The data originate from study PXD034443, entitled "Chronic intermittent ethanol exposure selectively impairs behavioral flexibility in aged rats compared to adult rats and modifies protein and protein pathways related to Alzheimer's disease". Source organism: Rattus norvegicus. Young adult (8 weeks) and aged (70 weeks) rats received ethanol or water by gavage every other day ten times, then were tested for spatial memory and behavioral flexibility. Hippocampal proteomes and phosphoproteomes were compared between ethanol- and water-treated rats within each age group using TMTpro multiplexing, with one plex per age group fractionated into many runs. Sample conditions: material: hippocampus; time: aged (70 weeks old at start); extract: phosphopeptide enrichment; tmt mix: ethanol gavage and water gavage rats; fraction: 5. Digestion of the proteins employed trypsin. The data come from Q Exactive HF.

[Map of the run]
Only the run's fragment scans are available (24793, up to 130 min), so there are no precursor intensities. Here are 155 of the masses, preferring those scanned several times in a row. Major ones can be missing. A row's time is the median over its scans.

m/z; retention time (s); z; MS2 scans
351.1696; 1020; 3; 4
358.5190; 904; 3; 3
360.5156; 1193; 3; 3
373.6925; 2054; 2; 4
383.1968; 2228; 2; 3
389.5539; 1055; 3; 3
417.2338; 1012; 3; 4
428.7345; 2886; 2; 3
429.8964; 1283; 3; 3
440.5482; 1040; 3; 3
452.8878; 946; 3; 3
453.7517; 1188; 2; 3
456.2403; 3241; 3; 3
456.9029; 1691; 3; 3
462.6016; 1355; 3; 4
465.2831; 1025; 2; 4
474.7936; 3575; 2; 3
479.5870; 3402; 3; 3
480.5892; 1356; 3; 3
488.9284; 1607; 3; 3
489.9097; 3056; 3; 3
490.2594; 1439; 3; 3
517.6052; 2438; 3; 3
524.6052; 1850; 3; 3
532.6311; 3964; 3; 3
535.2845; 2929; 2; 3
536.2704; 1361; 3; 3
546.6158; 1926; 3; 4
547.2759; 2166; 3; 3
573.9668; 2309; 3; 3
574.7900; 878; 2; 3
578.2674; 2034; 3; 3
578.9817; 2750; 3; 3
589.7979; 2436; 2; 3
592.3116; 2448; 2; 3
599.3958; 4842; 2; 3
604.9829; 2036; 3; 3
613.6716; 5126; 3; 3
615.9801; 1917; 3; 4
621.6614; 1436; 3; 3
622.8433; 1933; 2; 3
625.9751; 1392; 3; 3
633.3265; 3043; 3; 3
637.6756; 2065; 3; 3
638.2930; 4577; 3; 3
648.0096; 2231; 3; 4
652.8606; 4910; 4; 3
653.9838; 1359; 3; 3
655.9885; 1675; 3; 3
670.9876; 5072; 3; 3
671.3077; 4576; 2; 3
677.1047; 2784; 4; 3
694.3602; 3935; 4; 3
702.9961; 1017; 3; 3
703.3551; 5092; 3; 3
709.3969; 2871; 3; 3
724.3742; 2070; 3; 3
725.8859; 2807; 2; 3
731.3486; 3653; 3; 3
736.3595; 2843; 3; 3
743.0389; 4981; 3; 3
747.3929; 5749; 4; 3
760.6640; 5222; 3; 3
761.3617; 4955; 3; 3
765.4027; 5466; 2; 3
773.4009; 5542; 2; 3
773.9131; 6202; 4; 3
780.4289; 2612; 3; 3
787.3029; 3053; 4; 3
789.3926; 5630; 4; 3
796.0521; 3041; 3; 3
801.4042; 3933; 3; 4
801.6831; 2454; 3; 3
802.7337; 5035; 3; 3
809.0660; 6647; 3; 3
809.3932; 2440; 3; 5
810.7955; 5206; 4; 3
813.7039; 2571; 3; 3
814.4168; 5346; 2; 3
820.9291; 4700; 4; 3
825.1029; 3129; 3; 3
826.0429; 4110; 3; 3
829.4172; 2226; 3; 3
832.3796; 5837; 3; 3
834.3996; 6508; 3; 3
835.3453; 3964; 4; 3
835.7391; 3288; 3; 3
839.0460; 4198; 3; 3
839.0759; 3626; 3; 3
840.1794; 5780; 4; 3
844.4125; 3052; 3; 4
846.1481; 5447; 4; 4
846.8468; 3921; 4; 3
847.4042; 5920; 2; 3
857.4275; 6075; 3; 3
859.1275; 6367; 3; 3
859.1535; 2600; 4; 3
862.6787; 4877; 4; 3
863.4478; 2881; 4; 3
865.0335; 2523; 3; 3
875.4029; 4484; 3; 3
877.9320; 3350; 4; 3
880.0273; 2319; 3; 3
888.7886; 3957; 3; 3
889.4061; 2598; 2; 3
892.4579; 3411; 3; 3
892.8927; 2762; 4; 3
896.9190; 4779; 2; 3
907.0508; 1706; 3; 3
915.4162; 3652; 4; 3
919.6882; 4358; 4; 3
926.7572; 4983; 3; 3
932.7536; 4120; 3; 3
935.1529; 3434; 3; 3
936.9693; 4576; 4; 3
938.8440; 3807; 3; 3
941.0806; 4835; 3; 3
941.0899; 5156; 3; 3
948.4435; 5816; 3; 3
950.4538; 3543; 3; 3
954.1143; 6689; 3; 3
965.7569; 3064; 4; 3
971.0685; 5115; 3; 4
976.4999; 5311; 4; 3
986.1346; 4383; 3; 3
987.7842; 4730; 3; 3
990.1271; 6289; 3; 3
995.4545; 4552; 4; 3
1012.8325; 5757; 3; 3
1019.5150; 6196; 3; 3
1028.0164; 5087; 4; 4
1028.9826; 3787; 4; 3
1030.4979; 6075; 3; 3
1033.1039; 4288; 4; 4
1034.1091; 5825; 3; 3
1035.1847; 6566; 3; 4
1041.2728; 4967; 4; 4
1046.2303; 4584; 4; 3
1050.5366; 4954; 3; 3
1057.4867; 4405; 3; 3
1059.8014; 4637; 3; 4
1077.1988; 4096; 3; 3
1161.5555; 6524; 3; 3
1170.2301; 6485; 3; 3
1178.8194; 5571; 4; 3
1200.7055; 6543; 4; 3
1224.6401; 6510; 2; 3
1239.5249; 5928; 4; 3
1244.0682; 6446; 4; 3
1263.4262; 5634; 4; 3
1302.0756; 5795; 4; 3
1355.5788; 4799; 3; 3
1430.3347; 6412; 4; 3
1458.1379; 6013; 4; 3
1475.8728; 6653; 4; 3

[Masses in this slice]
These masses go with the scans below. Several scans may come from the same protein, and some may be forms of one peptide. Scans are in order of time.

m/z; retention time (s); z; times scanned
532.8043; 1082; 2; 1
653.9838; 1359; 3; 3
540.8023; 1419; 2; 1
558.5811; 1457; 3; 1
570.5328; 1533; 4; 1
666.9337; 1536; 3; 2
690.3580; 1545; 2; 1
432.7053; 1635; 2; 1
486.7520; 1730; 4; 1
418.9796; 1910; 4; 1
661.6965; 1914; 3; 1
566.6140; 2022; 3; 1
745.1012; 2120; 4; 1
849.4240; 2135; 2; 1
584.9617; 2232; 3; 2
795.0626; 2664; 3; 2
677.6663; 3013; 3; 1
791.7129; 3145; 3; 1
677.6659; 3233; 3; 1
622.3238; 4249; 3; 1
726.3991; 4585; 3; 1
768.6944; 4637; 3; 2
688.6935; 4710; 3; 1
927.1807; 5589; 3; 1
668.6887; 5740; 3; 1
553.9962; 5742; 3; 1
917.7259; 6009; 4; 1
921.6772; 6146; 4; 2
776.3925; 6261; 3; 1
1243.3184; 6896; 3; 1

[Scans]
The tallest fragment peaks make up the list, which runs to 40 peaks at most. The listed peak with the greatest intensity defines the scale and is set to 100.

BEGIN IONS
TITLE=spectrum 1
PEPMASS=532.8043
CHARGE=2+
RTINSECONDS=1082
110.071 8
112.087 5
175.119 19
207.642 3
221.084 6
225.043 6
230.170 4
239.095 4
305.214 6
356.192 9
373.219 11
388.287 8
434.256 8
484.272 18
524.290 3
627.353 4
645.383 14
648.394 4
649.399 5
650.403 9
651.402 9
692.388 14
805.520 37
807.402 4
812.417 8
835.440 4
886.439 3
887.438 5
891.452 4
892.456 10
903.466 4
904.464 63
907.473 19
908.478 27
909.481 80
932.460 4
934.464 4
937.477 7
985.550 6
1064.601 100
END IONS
Peak annotations:
precursor+	1064.60
y4+	805.52
y1+	175.12
b4+	692.39
y3+	373.22
y3-NH3+	356.19
tag ion	305.21
R-NH3 immonium	112.09
precursor-NH3++	524.29
Suggested sequence: SGDK[TMTpro]PTR (prob. 0.90)
Source protein: Endophilin-A2 (Sh3gl1, O35964)

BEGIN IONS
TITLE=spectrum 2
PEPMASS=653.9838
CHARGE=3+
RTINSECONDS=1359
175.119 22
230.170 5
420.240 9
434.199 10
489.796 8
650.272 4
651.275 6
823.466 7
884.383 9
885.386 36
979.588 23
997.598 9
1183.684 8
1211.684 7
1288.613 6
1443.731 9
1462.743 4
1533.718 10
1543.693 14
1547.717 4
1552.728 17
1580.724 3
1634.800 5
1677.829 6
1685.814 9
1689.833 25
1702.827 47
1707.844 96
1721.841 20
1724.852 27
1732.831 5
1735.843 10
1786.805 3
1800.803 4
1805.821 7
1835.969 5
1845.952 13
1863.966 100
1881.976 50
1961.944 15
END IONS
Peak annotations:
y1+	175.12
y4+	434.20
y8+	884.38
b1+	420.24
b4-H3PO4++	489.80
y6+	650.27
Suggested sequence: [TMTpro]-DK[TMTpro]GS[Phospho]PHSEGSDR (prob. 0.90)
Source protein: Glutamate receptor ionotropic, NMDA 2A (Grin2a, Q00959)

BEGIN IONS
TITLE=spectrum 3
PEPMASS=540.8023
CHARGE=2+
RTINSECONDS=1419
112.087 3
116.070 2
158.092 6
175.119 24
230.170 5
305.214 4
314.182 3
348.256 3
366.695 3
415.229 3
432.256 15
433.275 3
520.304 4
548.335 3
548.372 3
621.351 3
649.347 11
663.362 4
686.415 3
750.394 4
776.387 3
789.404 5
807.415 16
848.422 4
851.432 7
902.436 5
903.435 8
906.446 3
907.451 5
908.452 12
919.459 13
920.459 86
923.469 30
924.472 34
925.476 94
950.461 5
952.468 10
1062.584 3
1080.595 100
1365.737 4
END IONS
Peak annotations:
precursor+	1080.60
y1+	175.12
b6+	807.42
y4+	432.26
b4+	649.35
y1-NH3+	158.09
b6-H2O+	789.40
b3+	520.30
tag ion	305.21
b5+	750.39
R-NH3 immonium	112.09
y4-NH3+	415.23
a4+	621.35
y3-NH3+	314.18
b2+	433.28
Suggested sequence: [TMTpro]-GASETGVR (prob. 0.99)
Source protein: G protein-regulated inducer of neurite outgrowth 1 (Gprin1, A0A8I6AJM0)

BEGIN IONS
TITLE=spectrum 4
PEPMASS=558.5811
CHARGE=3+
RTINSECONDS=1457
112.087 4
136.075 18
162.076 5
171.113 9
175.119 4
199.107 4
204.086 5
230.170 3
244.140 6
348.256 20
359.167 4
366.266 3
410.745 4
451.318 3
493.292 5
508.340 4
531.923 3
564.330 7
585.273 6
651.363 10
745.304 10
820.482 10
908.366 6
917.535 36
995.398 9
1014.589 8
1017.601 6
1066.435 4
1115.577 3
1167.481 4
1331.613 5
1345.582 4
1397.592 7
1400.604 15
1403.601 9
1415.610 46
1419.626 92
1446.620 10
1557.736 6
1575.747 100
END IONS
Peak annotations:
Y immonium	136.08
b4+	651.36
b3+	564.33
y2-H3PO4+	244.14
b2+	493.29
y3-H3PO4+	359.17
R-NH3 immonium	112.09
y1+	175.12
Suggested sequence: [TMTpro]-STASYC[Carbamidomethyl]SRDS[Phospho]R (prob. 0.90)
Source protein: Glutamate receptor ionotropic, NMDA 2A (Grin2a, Q00959)

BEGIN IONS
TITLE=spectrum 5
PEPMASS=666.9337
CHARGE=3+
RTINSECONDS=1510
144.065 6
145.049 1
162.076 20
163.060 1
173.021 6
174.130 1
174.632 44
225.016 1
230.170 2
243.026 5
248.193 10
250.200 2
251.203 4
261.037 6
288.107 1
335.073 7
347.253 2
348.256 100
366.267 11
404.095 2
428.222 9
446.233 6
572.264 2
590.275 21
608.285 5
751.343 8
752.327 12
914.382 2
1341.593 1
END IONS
Peak annotations: no ion series assigned
Suggested sequence: unknown

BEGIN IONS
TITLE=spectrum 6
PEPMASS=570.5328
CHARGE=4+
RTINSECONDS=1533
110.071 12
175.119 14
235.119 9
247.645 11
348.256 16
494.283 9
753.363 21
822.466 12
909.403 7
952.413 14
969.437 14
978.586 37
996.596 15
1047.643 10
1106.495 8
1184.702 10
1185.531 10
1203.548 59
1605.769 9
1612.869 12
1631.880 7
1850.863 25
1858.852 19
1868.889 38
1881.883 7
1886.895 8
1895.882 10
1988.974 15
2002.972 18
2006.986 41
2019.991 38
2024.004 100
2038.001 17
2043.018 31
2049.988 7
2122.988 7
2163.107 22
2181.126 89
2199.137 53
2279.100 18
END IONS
Compared with scan 2, this peptide measures about 319.17 Da heavier. Recurring here: that scan's y1+. Shifted by that mass: that scan's y4+ to 753.36 (y6+ here), y6+ to 969.44 (y8+ here), y8+ to 1203.55 (y10+ here).
Peak annotations:
y10+	1203.55
b4-H3PO4+	978.59
y6+	753.36
precursor+	2279.10
y1+	175.12
y8+	969.44
y8-NH3+	952.41
H immonium	110.07
y3++	247.65
y10-H2O+	1185.53
y3+	494.28
y9+	1106.50
Suggested sequence: [TMTpro]-DK[TMTpro]GS[Phospho]PHSEGSDRYR (prob. 0.90)
Source protein: Glutamate receptor ionotropic, NMDA 2A (Grin2a, Q00959)

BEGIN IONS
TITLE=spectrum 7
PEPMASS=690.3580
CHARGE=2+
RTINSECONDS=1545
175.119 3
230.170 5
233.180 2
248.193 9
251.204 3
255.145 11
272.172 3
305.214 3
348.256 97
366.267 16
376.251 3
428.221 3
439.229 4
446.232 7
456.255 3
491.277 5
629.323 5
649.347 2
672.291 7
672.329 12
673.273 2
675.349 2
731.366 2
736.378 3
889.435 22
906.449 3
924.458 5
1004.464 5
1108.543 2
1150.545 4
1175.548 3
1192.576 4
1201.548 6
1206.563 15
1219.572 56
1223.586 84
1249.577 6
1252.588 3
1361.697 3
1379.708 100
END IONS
Peak annotations:
precursor+	1379.71
a1+	348.26
y9+	889.44
y2-NH3+	255.15
y10+	1004.46
b2+	491.28
b7+	924.46
y4-NH3+	439.23
y4+	456.26
y2+	272.17
b7-H2O+	906.45
tag ion	305.21
b5+	736.38
y1+	175.12
b1+	376.25
b9+	1108.54
b4+	649.35
y7+	731.37
Suggested sequence: [TMTpro]-ADSASTSPSPR (prob. 0.99)
Source protein: G protein-regulated inducer of neurite outgrowth 1 (Gprin1, A0A8I6AJM0)

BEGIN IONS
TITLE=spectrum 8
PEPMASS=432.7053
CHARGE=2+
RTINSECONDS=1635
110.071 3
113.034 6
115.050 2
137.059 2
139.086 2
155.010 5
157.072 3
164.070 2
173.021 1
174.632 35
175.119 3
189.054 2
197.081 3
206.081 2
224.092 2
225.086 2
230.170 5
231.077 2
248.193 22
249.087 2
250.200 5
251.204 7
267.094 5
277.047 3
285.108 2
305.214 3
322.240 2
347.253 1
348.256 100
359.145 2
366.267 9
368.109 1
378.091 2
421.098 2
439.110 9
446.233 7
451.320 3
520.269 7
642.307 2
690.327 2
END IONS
Peak annotations: no ion series assigned
Suggested sequence: not identified

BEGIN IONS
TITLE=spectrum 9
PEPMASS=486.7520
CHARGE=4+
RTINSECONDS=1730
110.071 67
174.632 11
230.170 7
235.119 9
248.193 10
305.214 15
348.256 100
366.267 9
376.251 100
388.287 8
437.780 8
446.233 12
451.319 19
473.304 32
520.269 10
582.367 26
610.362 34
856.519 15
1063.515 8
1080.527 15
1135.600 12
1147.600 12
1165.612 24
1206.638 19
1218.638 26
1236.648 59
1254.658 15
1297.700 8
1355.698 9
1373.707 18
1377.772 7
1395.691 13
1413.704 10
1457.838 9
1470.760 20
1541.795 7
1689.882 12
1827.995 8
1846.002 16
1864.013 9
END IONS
Peak annotations:
a1+	348.26
b1+	376.25
H immonium	110.07
y9-H3PO4+	1236.65
b3+	610.36
b2+	473.30
a3+	582.37
y8-H3PO4+	1165.61
y11-H3PO4+	1470.76
y1+	451.32
y10-H3PO4+	1373.71
tag ion	305.21
b11-H3PO4+	1395.69
PH internal	235.12
Suggested sequence: [TMTpro]-APHASS[Phospho]REGTDK[TMTpro] (prob. 0.40); alternatively [TMTpro]-APHAS[Phospho]SREGTDK[TMTpro] (prob. 0.35); alternatively [TMTpro]-APHASSREGT[Phospho]DK[TMTpro] (prob. 0.15)
Source protein: Wolframin ER transmembrane glycoprotein (Wfs1, E9PT53)

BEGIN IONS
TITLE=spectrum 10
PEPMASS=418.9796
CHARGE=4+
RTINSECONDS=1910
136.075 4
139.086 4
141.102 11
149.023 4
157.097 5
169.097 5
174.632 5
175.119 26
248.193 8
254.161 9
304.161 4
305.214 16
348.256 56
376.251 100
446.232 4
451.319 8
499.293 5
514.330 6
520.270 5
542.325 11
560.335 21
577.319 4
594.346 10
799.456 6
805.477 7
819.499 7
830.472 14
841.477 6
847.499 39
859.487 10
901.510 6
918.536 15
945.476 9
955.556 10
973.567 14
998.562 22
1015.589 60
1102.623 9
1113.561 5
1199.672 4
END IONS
Peak annotations:
b1+	376.25
y9-H3PO4+	1015.59
a1+	348.26
y7-H3PO4+	847.50
y1+	175.12
b3+	560.34
tag ion	305.21
y8-H3PO4+	918.54
b3-H2O+	542.33
PA-CO internal	141.10
y5-H3PO4+	594.35
y10-H3PO4+	1102.62
y7+	945.48
PR internal	254.16
PA internal	169.10
y9+	1113.56
y11-H3PO4+	1199.67
Suggested sequence: [TMTpro]-APSPAPRPPS[Phospho]RR (prob. 0.99)
Source protein: G protein-regulated inducer of neurite outgrowth 1 (Gprin1, A0A8I6AJM0)

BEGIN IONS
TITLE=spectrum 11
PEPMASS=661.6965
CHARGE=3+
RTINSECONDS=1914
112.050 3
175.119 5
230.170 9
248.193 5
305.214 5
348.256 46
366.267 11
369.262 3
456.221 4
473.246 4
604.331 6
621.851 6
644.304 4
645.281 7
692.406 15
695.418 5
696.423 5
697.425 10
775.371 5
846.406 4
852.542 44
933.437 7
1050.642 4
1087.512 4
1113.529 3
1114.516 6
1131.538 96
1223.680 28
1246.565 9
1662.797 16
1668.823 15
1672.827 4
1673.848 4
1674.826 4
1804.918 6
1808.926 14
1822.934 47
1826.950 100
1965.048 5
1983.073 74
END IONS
Peak annotations:
y12+	1131.54
precursor+	1983.07
b2+	852.54
y13+	1246.57
y10+	933.44
y12-NH3+	1114.52
y1+	175.12
tag ion	305.21
y8+	775.37
y7-NH3+	644.30
y9+	846.41
y5+	473.25
y5-NH3+	456.22
b4+	1050.64
y12-H2O+	1113.53
b1++	369.26
Suggested sequence: [TMTpro]-K[TMTpro]DPTSANSTGPSGR (prob. 0.99)
Source protein: G protein-regulated inducer of neurite outgrowth 1 (Gprin1, A0A8I6AJM0)

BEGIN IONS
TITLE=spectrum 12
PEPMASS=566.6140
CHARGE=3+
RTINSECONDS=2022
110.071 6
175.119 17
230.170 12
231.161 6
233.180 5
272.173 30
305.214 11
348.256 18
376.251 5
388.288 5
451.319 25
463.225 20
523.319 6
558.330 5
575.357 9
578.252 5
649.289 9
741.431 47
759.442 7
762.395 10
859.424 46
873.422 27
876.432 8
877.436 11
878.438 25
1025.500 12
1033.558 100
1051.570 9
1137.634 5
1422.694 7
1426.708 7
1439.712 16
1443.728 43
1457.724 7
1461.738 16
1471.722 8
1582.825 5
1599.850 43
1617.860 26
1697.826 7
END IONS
Peak annotations:
b4-H3PO4+	741.43
y8+	859.42
y4+	463.23
y1+	175.12
y10-H3PO4+	1025.50
tag ion	305.21
y6+	649.29
b2+	575.36
precursor+	1697.83
b1++	231.16
y5+	578.25
b8-H3PO4+	1137.63
b2-NH3+	558.33
Suggested sequence: [TMTpro]-RNPS[Phospho]PLADSSNR (prob. 0.99)
Source protein: Bardet-Biedl syndrome 10 (Human) (Bbs10, B1H296)

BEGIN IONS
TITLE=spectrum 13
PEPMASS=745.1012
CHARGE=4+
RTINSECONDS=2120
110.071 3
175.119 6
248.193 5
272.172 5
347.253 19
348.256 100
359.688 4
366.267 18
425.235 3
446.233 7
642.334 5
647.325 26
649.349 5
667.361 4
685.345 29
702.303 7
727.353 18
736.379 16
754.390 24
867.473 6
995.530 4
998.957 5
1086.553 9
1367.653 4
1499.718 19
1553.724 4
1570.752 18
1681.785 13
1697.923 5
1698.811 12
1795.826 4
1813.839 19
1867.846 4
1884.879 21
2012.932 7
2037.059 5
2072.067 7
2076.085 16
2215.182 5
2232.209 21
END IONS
Peak annotations:
b5+	754.39
y19-H3PO4+	1884.88
y18-H3PO4+	1813.84
y15-H3PO4+	1499.72
y16-H3PO4+	1570.75
b5-H2O+	736.38
y17-H3PO4+	1698.81
y11-H3PO4+	1086.55
y20-H3PO4+	2012.93
b6+	867.47
y1+	175.12
b4-H2O+	649.35
b4+	667.36
b7+	995.53
H immonium	110.07
Suggested sequence: [TMTpro]-TSSSSLQADQANNNAPGPRPGS[Phospho]GSHR (prob. 0.50); alternatively [TMTpro]-TSSSSLQADQANNNAPGPRPGSGS[Phospho]HR (prob. 0.40)
Source protein: Palmitoyltransferase (Zdhhc8, A0ABK0LHP6)

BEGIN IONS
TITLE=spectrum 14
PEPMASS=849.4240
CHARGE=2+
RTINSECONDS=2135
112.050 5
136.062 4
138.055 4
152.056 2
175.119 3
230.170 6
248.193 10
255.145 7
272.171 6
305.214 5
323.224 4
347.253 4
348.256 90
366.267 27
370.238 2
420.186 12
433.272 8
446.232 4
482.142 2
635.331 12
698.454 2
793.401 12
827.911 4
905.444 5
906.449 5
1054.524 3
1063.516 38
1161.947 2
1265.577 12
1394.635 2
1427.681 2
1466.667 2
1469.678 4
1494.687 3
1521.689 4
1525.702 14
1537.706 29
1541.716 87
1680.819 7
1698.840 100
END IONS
Peak annotations:
y10+	1063.52
b5+	793.40
b3+	635.33
y12+	1265.58
b1+	433.27
y2-NH3+	255.15
y2+	272.17
y8+ iso1	906.45
tag ion	305.21
y8+	905.44
y1+	175.12
Suggested sequence: [TMTpro]-QSDGTPYSSAQPR (prob. 0.90)
Source protein: G protein-regulated inducer of neurite outgrowth 1 (Gprin1, A0A8I6AJM0)

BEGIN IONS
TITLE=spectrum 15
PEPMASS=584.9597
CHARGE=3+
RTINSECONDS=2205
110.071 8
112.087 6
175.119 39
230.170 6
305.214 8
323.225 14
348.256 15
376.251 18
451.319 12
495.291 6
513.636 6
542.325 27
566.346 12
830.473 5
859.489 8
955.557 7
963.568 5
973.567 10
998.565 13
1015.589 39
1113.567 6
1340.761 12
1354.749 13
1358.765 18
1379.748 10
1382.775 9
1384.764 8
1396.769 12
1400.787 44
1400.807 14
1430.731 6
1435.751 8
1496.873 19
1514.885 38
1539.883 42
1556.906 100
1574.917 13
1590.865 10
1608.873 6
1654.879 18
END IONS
Against scan 10, this peptide measures about 79.97 Da heavier. Shared peaks include that scan's b1+, y1+ and y9+.
Peak annotations:
y1+	175.12
y9-H3PO4+	1015.59
b3-H3PO4+	542.33
b1+	376.25
a1+	348.26
tag ion	305.21
R-NH3 immonium	112.09
y9+	1113.57
b7-H3PO4+	963.57
Suggested sequence: [TMTpro]-APS[Phospho]PAPRPPS[Phospho]RR (prob. 0.90)
Source protein: G protein-regulated inducer of neurite outgrowth 1 (Gprin1, A0A8I6AJM0)

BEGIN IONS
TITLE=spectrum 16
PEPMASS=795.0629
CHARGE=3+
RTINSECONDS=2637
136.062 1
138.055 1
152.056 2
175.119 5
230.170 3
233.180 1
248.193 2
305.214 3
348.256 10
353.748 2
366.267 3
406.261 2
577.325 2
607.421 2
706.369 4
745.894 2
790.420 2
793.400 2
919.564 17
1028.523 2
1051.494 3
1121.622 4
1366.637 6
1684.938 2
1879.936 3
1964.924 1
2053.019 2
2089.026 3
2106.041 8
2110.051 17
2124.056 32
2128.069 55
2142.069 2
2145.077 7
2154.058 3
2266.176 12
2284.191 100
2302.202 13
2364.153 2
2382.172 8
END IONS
Peak annotations:
y6-H3PO4+	919.56
b11+	1366.64
y1+	175.12
y8-H3PO4+	1121.62
b4+	706.37
b8+	1051.49
y16-H3PO4+	1879.94
tag ion	305.21
b1+	406.26
y13-H3PO4++	790.42
y3++	353.75
y2+	607.42
b5+	793.40
b3+	577.33
Suggested sequence: [TMTpro]-TGNESGSNLSDSGS[Phospho]VK[TMTpro]R (prob. 0.60); alternatively [TMTpro]-TGNESGSNLSDS[Phospho]GSVK[TMTpro]R (prob. 0.35)
Source protein: CAP-Gly domain-containing linker protein 2 (Clip2, O55156)

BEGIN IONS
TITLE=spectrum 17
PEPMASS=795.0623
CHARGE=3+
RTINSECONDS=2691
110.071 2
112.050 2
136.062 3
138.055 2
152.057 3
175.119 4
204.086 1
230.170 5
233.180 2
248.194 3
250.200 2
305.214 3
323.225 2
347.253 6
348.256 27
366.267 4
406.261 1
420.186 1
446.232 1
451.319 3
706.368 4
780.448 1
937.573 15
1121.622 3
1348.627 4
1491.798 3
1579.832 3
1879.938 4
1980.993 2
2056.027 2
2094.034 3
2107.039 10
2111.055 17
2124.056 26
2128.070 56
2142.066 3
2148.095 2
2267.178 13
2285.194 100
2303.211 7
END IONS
Peak annotations:
b16-H3PO4+	2111.06
y6+	937.57
y16-H3PO4+	1879.94
y1+	175.12
b11-H3PO4+	1348.63
b4+	706.37
y8-H3PO4+	1121.62
tag ion	305.21
y13-H3PO4+	1579.83
b1+	406.26
Suggested sequence: [TMTpro]-TGNESGSNLS[Phospho]DSGSVK[TMTpro]R (prob. 0.50); alternatively [TMTpro]-TGNES[Phospho]GSNLSDSGSVK[TMTpro]R (prob. 0.25); alternatively [TMTpro]-TGNESGS[Phospho]NLSDSGSVK[TMTpro]R (prob. 0.20)
Source protein: CAP-Gly domain-containing linker protein 2 (Clip2, O55156)

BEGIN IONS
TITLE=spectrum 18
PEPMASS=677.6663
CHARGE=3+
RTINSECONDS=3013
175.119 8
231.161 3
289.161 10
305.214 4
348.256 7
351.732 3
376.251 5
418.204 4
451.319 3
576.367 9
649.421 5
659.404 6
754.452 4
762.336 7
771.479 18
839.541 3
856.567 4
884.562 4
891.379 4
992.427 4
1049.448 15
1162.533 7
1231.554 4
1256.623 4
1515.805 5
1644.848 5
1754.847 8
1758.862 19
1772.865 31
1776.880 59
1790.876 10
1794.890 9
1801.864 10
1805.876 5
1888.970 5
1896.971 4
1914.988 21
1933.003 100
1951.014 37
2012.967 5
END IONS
Peak annotations:
b4-H3PO4+	771.48
y9+	1049.45
y2+	289.16
y1+	175.12
y10+	1162.53
y6+	762.34
b11-H3PO4+	1515.81
b12-H3PO4+	1644.85
y11-H3PO4+	1231.55
y8+	992.43
tag ion	305.21
y3+	418.20
y7+	891.38
b5-H3PO4+	884.56
b3++	351.73
b1++	231.16
Suggested sequence: [TMTpro]-RLQS[Phospho]IGTENTEENR (prob. 0.99)
Source protein: Fructose-bisphosphate aldolase A (Aldoa, P05065)

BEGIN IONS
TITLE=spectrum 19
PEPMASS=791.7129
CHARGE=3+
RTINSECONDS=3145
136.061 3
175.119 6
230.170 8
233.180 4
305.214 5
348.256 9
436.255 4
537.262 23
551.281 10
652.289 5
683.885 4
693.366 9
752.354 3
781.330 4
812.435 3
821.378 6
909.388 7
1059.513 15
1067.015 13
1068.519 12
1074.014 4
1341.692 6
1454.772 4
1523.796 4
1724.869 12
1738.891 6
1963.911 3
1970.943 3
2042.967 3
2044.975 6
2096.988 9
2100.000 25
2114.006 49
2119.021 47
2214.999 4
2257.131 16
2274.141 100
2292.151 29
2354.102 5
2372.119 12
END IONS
Peak annotations:
y5+	537.26
y13-H3PO4+	1724.87
b2+	551.28
y8+	909.39
y1+	175.12
y9+	1341.69
b5-H3PO4+	821.38
b10-H3PO4+	1738.89
tag ion	305.21
y6+	652.29
y7+	781.33
y11-H3PO4+	1523.80
y10+	1454.77
b1+	436.26
b7-H3PO4++	683.89
b4+	752.35
b9-H3PO4++	812.44
Suggested sequence: [TMTpro]-MDSNS[Phospho]LK[TMTpro]QEDSTSSR (prob. 0.98)
Source protein: G protein-regulated inducer of neurite outgrowth 1 (Gprin1, A0A8I6AJM0)

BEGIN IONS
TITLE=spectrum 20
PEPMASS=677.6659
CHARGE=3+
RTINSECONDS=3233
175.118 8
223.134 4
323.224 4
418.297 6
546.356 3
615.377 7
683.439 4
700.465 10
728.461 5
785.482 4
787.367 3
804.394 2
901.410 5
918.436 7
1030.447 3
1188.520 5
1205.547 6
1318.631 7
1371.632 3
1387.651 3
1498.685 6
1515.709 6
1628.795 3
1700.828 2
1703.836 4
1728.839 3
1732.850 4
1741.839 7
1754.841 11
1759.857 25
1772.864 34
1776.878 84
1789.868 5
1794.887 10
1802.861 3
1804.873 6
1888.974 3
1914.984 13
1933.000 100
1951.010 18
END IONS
Peak annotations:
y1+	175.12
y11+	1318.63
y7+	918.44
b3-H3PO4+	615.38
b1+	418.30
y10+	1205.55
y13-H3PO4+	1515.71
y10-NH3+	1188.52
b4-H3PO4+	728.46
y7-NH3+	901.41
b5-H3PO4+	785.48
y3++	223.13
y12-H3PO4+	1387.65
y6-NH3+	787.37
b2+	546.36
y8-NH3+	1030.45
y6+	804.39
Suggested sequence: [TMTpro]-LQS[Phospho]IGTENTEENRR (prob. 0.99)
Source protein: Fructose-bisphosphate aldolase A (Aldoa, P05065)

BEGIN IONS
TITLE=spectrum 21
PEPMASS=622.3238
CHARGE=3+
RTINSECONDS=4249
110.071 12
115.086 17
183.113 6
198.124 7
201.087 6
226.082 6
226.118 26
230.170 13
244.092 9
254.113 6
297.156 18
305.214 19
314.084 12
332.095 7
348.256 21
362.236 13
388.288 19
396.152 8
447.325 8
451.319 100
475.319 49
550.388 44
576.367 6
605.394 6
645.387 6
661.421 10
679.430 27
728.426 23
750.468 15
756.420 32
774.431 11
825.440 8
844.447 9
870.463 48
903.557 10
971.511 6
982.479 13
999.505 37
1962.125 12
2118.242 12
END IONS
Peak annotations:
y1+	451.32
b2+	475.32
y2+	550.39
y3+	679.43
tag ion	305.21
y4+	750.47
b1+	362.24
b5-H3PO4+	774.43
y3-H2O+	661.42
EN internal	244.09
a2+	447.33
EN-H2O internal	226.08
EA internal	201.09
b3+	576.37
b4-H3PO4+	645.39
Suggested sequence: [TMTpro]-GITS[Phospho]ENEAEVK[TMTpro] (prob. 0.99)
Source protein: Wolframin ER transmembrane glycoprotein (Wfs1, E9PT53)

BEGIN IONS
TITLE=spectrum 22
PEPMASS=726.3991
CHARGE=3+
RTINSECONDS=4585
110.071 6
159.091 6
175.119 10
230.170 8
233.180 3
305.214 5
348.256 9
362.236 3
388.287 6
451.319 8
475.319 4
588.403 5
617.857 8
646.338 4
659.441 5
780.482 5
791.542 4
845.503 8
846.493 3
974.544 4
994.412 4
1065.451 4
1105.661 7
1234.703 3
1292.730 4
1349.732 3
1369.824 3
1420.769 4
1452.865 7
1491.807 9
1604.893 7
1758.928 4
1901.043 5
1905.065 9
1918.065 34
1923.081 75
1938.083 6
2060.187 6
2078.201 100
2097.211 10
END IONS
Peak annotations:
y1+	175.12
y12-H3PO4+	1491.81
y9-H3PO4++	617.86
b6+	845.50
y8-H3PO4+	1105.66
y13-H3PO4+	1604.89
tag ion	305.21
b3+	588.40
b4+	659.44
y4+	791.54
b7+	974.54
y11-H3PO4+	1420.77
b2+	475.32
y10-H3PO4+	1349.73
y9-H3PO4+	1234.70
b1+	362.24
Suggested sequence: [TMTpro]-GILAADESTGS[Phospho]IAK[TMTpro]R (prob. 0.55); alternatively [TMTpro]-GILAADES[Phospho]TGSIAK[TMTpro]R (prob. 0.20); alternatively [TMTpro]-GILAADEST[Phospho]GSIAK[TMTpro]R (prob. 0.20)
Source protein: Fructose-bisphosphate aldolase A (Aldoa, P05065)

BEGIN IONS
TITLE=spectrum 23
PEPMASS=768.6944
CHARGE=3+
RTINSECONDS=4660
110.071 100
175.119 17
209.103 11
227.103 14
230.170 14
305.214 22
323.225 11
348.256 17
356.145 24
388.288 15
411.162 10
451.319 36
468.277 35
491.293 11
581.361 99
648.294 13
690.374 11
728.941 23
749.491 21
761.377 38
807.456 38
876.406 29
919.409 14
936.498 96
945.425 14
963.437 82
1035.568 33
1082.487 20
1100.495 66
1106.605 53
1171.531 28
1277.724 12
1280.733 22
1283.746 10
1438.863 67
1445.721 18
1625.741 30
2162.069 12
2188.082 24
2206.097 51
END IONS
Peak annotations:
H immonium	110.07
b2+	581.36
b5+	936.50
y9-H3PO4+	963.44
y10-H3PO4+	1100.50
b7+	1106.61
y7-H3PO4+	761.38
b4+	807.46
b1+	468.28
b6+	1035.57
y15-H3PO4+	1625.74
y8-H3PO4+	876.41
y11-H3PO4+	1171.53
PEE internal	356.15
tag ion	305.21
b10+	1445.72
y1+	175.12
PE internal	227.10
y6-H3PO4+	648.29
AH internal	209.10
AHSD internal	411.16
Suggested sequence: [TMTpro]-YLPEEVAHSDIS[Phospho]ETSSR (prob. 0.30); alternatively [TMTpro]-YLPEEVAHSDISETS[Phospho]SR (prob. 0.25); alternatively [TMTpro]-YLPEEVAHSDISETSS[Phospho]R (prob. 0.25); alternatively [TMTpro]-YLPEEVAHSDISET[Phospho]SSR (prob. 0.20)
Source protein: Glutamate receptor ionotropic, NMDA 2A (Grin2a, Q00959)

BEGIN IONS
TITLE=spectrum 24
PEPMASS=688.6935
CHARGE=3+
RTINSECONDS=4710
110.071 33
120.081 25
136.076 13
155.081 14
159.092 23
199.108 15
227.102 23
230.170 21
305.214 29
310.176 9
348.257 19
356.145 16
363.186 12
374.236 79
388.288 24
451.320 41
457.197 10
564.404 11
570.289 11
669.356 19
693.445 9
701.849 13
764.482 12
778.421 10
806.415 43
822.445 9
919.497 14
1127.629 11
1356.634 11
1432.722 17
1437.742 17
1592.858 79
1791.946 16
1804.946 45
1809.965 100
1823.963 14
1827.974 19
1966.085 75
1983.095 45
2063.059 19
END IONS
Peak annotations:
y11+	1592.86
y4-NH3++	374.24
y1+	451.32
tag ion	305.21
F immonium	120.08
b10-H3PO4++	701.85
y4+	764.48
b3++	363.19
y7+	1127.63
y2+	564.40
y3+	693.45
Suggested sequence: [TMTpro]-S[Phospho]PRPDSFEAEIK[TMTpro] (prob. 0.99)
Source protein: Rab3 GTPase-activating protein non-catalytic subunit (Rab3gap2, Q5U1Z0)

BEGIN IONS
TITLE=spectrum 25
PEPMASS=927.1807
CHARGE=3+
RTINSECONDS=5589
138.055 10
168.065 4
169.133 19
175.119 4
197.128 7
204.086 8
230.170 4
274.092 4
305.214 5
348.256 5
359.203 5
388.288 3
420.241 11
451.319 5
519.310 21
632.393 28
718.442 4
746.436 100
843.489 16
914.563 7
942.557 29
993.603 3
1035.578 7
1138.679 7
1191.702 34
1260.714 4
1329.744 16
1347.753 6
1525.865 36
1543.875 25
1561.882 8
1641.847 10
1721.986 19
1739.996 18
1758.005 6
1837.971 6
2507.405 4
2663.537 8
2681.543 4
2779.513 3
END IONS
Peak annotations:
b4+	746.44
y8+	1191.70
b6+	942.56
b3+	632.39
y12-H3PO4+	1543.88
b2+	519.31
PV-CO internal	169.13
y14-H3PO4+	1740.00
b5+	843.49
b1+	420.24
y12+	1641.85
PV internal	197.13
a6+	914.56
b8+	1138.68
y10-H3PO4+	1347.75
y14+	1837.97
y3+	359.20
tag ion	305.21
y9-H3PO4+	1260.71
a4+	718.44
y1+	175.12
y6+	993.60
precursor+	2779.51
Suggested sequence: [TMTpro]-DVLNPVPVPVSS[Phospho]PTTTK[TMTpro]PSR (prob. 0.95)
Source protein: La ribonucleoprotein 4 (Larp4, A0A8I6ABX4)

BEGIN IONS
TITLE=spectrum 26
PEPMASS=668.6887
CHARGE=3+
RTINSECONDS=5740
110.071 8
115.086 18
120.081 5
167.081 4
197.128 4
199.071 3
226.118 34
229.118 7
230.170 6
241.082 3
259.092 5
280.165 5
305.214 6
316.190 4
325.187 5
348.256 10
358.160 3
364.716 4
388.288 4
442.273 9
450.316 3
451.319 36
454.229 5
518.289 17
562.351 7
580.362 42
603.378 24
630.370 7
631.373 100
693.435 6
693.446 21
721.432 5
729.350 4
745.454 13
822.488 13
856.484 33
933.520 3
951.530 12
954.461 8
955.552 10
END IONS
Peak annotations:
b4-H3PO4+	631.37
y2+	580.36
y1+	451.32
PQ internal	226.12
b6-H3PO4+	856.48
y3+	693.45
b3-H3PO4+	518.29
y4+	822.49
y5+	951.53
b7-H3PO4+	955.55
b6+	954.46
VE internal	229.12
y2-H2O+	562.35
tag ion	305.21
PQV internal	325.19
EE internal	259.09
PQVE internal	454.23
b4+	729.35
VEE internal	358.16
EE-H2O internal	241.08
y5-H2O+	933.52
Suggested sequence: [TMTpro]-SGS[Phospho]LPQVEELEK[TMTpro] (prob. 0.80); alternatively [TMTpro]-S[Phospho]GSLPQVEELEK[TMTpro] (prob. 0.20)
Source protein: protein-serine/threonine phosphatase (Ssh1, A0A8I6B0P9)

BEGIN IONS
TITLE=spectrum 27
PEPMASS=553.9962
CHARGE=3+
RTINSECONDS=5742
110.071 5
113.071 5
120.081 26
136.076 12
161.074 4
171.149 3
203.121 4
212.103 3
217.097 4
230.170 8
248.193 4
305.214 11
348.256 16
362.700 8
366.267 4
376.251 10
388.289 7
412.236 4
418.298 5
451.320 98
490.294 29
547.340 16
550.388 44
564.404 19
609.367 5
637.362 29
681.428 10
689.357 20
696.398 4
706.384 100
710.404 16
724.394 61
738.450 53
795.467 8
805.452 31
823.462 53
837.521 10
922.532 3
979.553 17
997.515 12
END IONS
Peak annotations:
b4-H2O+	706.38
y1+	451.32
b4+	724.39
y4+	738.45
b5+	823.46
y2+	550.39
b5-H2O+	805.45
b3+	637.36
b2+	490.29
F immonium	120.08
b7+	979.55
a1+	348.26
tag ion	305.21
b1+	376.25
y5+	837.52
y3+	681.43
a5+	795.47
a3+	609.37
a4+	696.40
b6+	922.53
Suggested sequence: [TMTpro]-ANFSVVGMVK[TMTpro] (prob. 0.99)
Source protein: Wolframin ER transmembrane glycoprotein (Wfs1, E9PT53)

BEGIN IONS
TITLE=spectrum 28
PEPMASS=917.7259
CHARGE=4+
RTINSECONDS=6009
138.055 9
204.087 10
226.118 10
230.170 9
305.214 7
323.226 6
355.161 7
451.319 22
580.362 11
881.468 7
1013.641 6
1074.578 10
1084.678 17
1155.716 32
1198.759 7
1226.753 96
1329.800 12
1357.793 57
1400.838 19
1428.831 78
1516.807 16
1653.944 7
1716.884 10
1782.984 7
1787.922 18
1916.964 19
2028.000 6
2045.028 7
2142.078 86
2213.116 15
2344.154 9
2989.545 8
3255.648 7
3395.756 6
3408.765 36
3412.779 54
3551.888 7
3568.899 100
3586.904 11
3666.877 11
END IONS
Peak annotations:
b10+	1226.75
y16-H3PO4+	2142.08
b12+	1428.83
b11+	1357.79
b9+	1155.72
y1+	451.32
y14-H3PO4+	1916.96
a12+	1400.84
y13-H3PO4+	1787.92
b8+	1084.68
y10-H3PO4+	1516.81
y17-H3PO4+	2213.12
a11+	1329.80
y2+	580.36
y12-H3PO4+	1716.88
PQ internal	226.12
y18-H3PO4+	2344.15
PQE internal	355.16
y15-H3PO4+	2045.03
tag ion	305.21
y4+	881.47
a10+	1198.76
b15+	1782.98
b14+	1653.94
b7+	1013.64
Suggested sequence: [TMTpro]-VRPGSVLAAAMAPQEAAEPVRDVS[Phospho]WDEK[TMTpro] (prob. 0.99)
Source protein: G protein-regulated inducer of neurite outgrowth 1 (Gprin1, A0A8I6AJM0)

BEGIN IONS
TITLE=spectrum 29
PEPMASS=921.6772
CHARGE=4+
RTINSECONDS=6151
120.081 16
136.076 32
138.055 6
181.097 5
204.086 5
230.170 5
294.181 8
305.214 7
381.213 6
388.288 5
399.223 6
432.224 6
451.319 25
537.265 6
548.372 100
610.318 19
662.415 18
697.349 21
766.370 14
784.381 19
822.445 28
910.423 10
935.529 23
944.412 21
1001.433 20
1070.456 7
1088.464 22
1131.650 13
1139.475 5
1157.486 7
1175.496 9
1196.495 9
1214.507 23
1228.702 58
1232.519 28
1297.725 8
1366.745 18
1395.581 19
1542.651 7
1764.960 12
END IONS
Peak annotations:
y2+	548.37
y8+	1228.70
Y immonium	136.08
b10+	1232.52
y4+	822.45
y1+	451.32
y5+	935.53
b10-H2O+	1214.51
b8+	1088.46
b4+	697.35
b6+	944.41
b7+	1001.43
b11+	1395.58
b3+	610.32
b5+	784.38
y3+	662.42
F immonium	120.08
b5-H2O+	766.37
y7+	1131.65
b9+	1175.50
y9-H3PO4+	1297.73
PPV internal	294.18
b12+	1542.65
tag ion	305.21
b9-H2O+	1157.49
b8-H2O+	1070.46
SPTL internal	399.22
Suggested sequence: [TMTpro]-SSMSSC[Carbamidomethyl]GSSGYFSSSPTLSSS[Phospho]PPVLC[Carbamidomethyl]NPK[TMTpro] (prob. 0.60); alternatively [TMTpro]-SSMSSC[Carbamidomethyl]GSSGYFSSS[Phospho]PTLSSSPPVLC[Carbamidomethyl]NPK[TMTpro] (prob. 0.20)
Source protein: DEP domain containing MTOR-interacting protein (Deptor, F1M8Y4), if the peptide is right

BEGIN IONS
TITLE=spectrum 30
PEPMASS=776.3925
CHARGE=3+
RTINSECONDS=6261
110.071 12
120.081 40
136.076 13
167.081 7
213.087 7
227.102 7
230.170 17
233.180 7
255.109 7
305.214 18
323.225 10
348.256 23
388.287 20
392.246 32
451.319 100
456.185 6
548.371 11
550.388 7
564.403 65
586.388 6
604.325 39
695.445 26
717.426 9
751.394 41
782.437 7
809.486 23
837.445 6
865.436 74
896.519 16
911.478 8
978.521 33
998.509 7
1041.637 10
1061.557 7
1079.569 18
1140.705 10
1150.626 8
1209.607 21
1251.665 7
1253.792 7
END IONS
Peak annotations:
y1+	451.32
b5+	865.44
y2+	564.40
b4+	751.39
F immonium	120.08
b3+	604.33
b6+	978.52
b1+	392.25
y3+	695.45
y4+	809.49
b7+	1079.57
tag ion	305.21
y5+	896.52
y8-H3PO4+	1150.63
b7-H2O+	1061.56
PD internal	213.09
y9-H3PO4+	1251.67
a5+	837.45
Suggested sequence: [TMTpro]-SPDFNLTGS[Phospho]QSNMLK[TMTpro] (prob. 0.95)
Source protein: Glutamate receptor ionotropic, NMDA 2A (Grin2a, Q00959)

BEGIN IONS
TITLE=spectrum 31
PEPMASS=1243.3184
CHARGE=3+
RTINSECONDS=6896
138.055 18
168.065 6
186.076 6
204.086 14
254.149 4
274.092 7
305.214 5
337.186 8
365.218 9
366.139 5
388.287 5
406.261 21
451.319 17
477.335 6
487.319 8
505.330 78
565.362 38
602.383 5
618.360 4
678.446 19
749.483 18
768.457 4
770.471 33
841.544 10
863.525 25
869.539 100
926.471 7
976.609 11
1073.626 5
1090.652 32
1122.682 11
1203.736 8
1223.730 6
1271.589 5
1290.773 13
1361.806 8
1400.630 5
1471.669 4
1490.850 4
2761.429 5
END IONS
Peak annotations:
b6+	869.54
b2+	505.33
y2+	565.36
b5+	770.47
y7+	1090.65
y5+	863.53
b1+	406.26
y3+	678.45
y4+	749.48
y1+	451.32
y9+	1290.77
y6+	976.61
b9+	1122.68
a6+	841.54
VPPA internal	365.22
b2-H2O+	487.32
y8+	1203.74
y10+	1361.81
a2+	477.34
b10+	1223.73
y24-H3PO4+	2761.43
b3+	602.38
y7-NH3+	1073.63
tag ion	305.21
VPG internal	254.15
y11+	1490.85
Suggested sequence: [TMTpro]-TVPPAVPGVTFLS[Phospho]GGQSEEEASINLNAINK[TMTpro] (prob. 0.50); alternatively [TMTpro]-TVPPAVPGVTFLSGGQS[Phospho]EEEASINLNAINK[TMTpro] (prob. 0.45)
Source protein: Fructose-bisphosphate aldolase A (Aldoa, P05065)

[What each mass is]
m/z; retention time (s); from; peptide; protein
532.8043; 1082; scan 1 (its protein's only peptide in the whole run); SGDK[TMTpro]PTR; Sh3gl1 (rests on one peptide)
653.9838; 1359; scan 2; [TMTpro]-DK[TMTpro]GS[Phospho]PHSEGSDR; Grin2a
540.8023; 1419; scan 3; [TMTpro]-GASETGVR; Gprin1
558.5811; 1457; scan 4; [TMTpro]-STASYC[Carbamidomethyl]SRDS[Phospho]R; Grin2a
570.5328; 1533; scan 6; [TMTpro]-DK[TMTpro]GS[Phospho]PHSEGSDRYR; Grin2a
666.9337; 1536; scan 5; no label; -
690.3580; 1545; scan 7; [TMTpro]-ADSASTSPSPR; Gprin1
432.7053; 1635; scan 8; no label; -
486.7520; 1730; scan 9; [TMTpro]-APHASS[Phospho]REGTDK[TMTpro] (site uncertain); Wfs1
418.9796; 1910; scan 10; [TMTpro]-APSPAPRPPS[Phospho]RR; Gprin1
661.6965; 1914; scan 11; [TMTpro]-K[TMTpro]DPTSANSTGPSGR; Gprin1
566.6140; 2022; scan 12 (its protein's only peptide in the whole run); [TMTpro]-RNPS[Phospho]PLADSSNR; Bbs10 (rests on one peptide)
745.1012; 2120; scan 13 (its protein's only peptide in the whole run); [TMTpro]-TSSSSLQADQANNNAPGPRPGS[Phospho]GSHR (site uncertain); Zdhhc8 (rests on one peptide)
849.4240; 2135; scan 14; [TMTpro]-QSDGTPYSSAQPR; Gprin1
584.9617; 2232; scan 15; [TMTpro]-APS[Phospho]PAPRPPS[Phospho]RR; Gprin1
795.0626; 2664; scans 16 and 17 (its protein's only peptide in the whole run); [TMTpro]-TGNESGSNLSDSGS[Phospho]VK[TMTpro]R (site uncertain); Clip2 (rests on one peptide)
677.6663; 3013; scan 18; [TMTpro]-RLQS[Phospho]IGTENTEENR; Aldoa
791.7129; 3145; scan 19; [TMTpro]-MDSNS[Phospho]LK[TMTpro]QEDSTSSR; Gprin1
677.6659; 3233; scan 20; [TMTpro]-LQS[Phospho]IGTENTEENRR; Aldoa
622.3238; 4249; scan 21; [TMTpro]-GITS[Phospho]ENEAEVK[TMTpro]; Wfs1
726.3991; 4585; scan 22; [TMTpro]-GILAADESTGS[Phospho]IAK[TMTpro]R (site uncertain); Aldoa
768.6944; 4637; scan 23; [TMTpro]-YLPEEVAHSDIS[Phospho]ETSSR (site uncertain); Grin2a
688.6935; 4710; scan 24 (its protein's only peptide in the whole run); [TMTpro]-S[Phospho]PRPDSFEAEIK[TMTpro]; Rab3gap2 (rests on one peptide)
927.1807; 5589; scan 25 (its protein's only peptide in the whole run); [TMTpro]-DVLNPVPVPVSS[Phospho]PTTTK[TMTpro]PSR; Larp4 (rests on one peptide)
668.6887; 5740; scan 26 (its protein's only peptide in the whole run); [TMTpro]-SGS[Phospho]LPQVEELEK[TMTpro] (site uncertain); Ssh1 (rests on one peptide)
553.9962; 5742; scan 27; [TMTpro]-ANFSVVGMVK[TMTpro]; Wfs1
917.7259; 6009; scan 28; [TMTpro]-VRPGSVLAAAMAPQEAAEPVRDVS[Phospho]WDEK[TMTpro]; Gprin1
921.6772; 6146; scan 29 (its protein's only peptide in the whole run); [TMTpro]-SSMSSC[Carbamidomethyl]GSSGYFSSSPTLSSS[Phospho]PPVLC[Carbamidomethyl]NPK[TMTpro] (uncertain); Deptor, if the peptide is right (rests on one peptide)
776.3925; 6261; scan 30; [TMTpro]-SPDFNLTGS[Phospho]QSNMLK[TMTpro]; Grin2a
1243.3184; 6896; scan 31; [TMTpro]-TVPPAVPGVTFLS[Phospho]GGQSEEEASINLNAINK[TMTpro] (site uncertain); Aldoa

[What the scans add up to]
- Scans 2, 4, 6, 23 and 30: 5 peptides of Glutamate receptor ionotropic, NMDA 2A (Grin2a, Q00959). These scans cover residues 882-896, 1051-1067, 1195-1208 and 1407-1417 of its 1464 residues.
- Scans 3, 7, 10, 11, 14, 15, 19 and 28: 7 peptides of G protein-regulated inducer of neurite outgrowth 1 (Gprin1, A0A8I6AJM0). These scans cover residues 100-114, 140-147, 329-342, 598-608, 632-644, 746-757 and 797-824 of its 914 residues.
- Scans 9, 21 and 27: 3 peptides of Wolframin ER transmembrane glycoprotein (Wfs1, E9PT53). These scans cover residues 119-130, 208-218 and 671-680 of its 943 residues.
- Scans 18, 20, 22 and 31: 4 peptides of Fructose-bisphosphate aldolase A (Aldoa, P05065). These scans cover residues 29-57 and 260-289 of its 364 residues.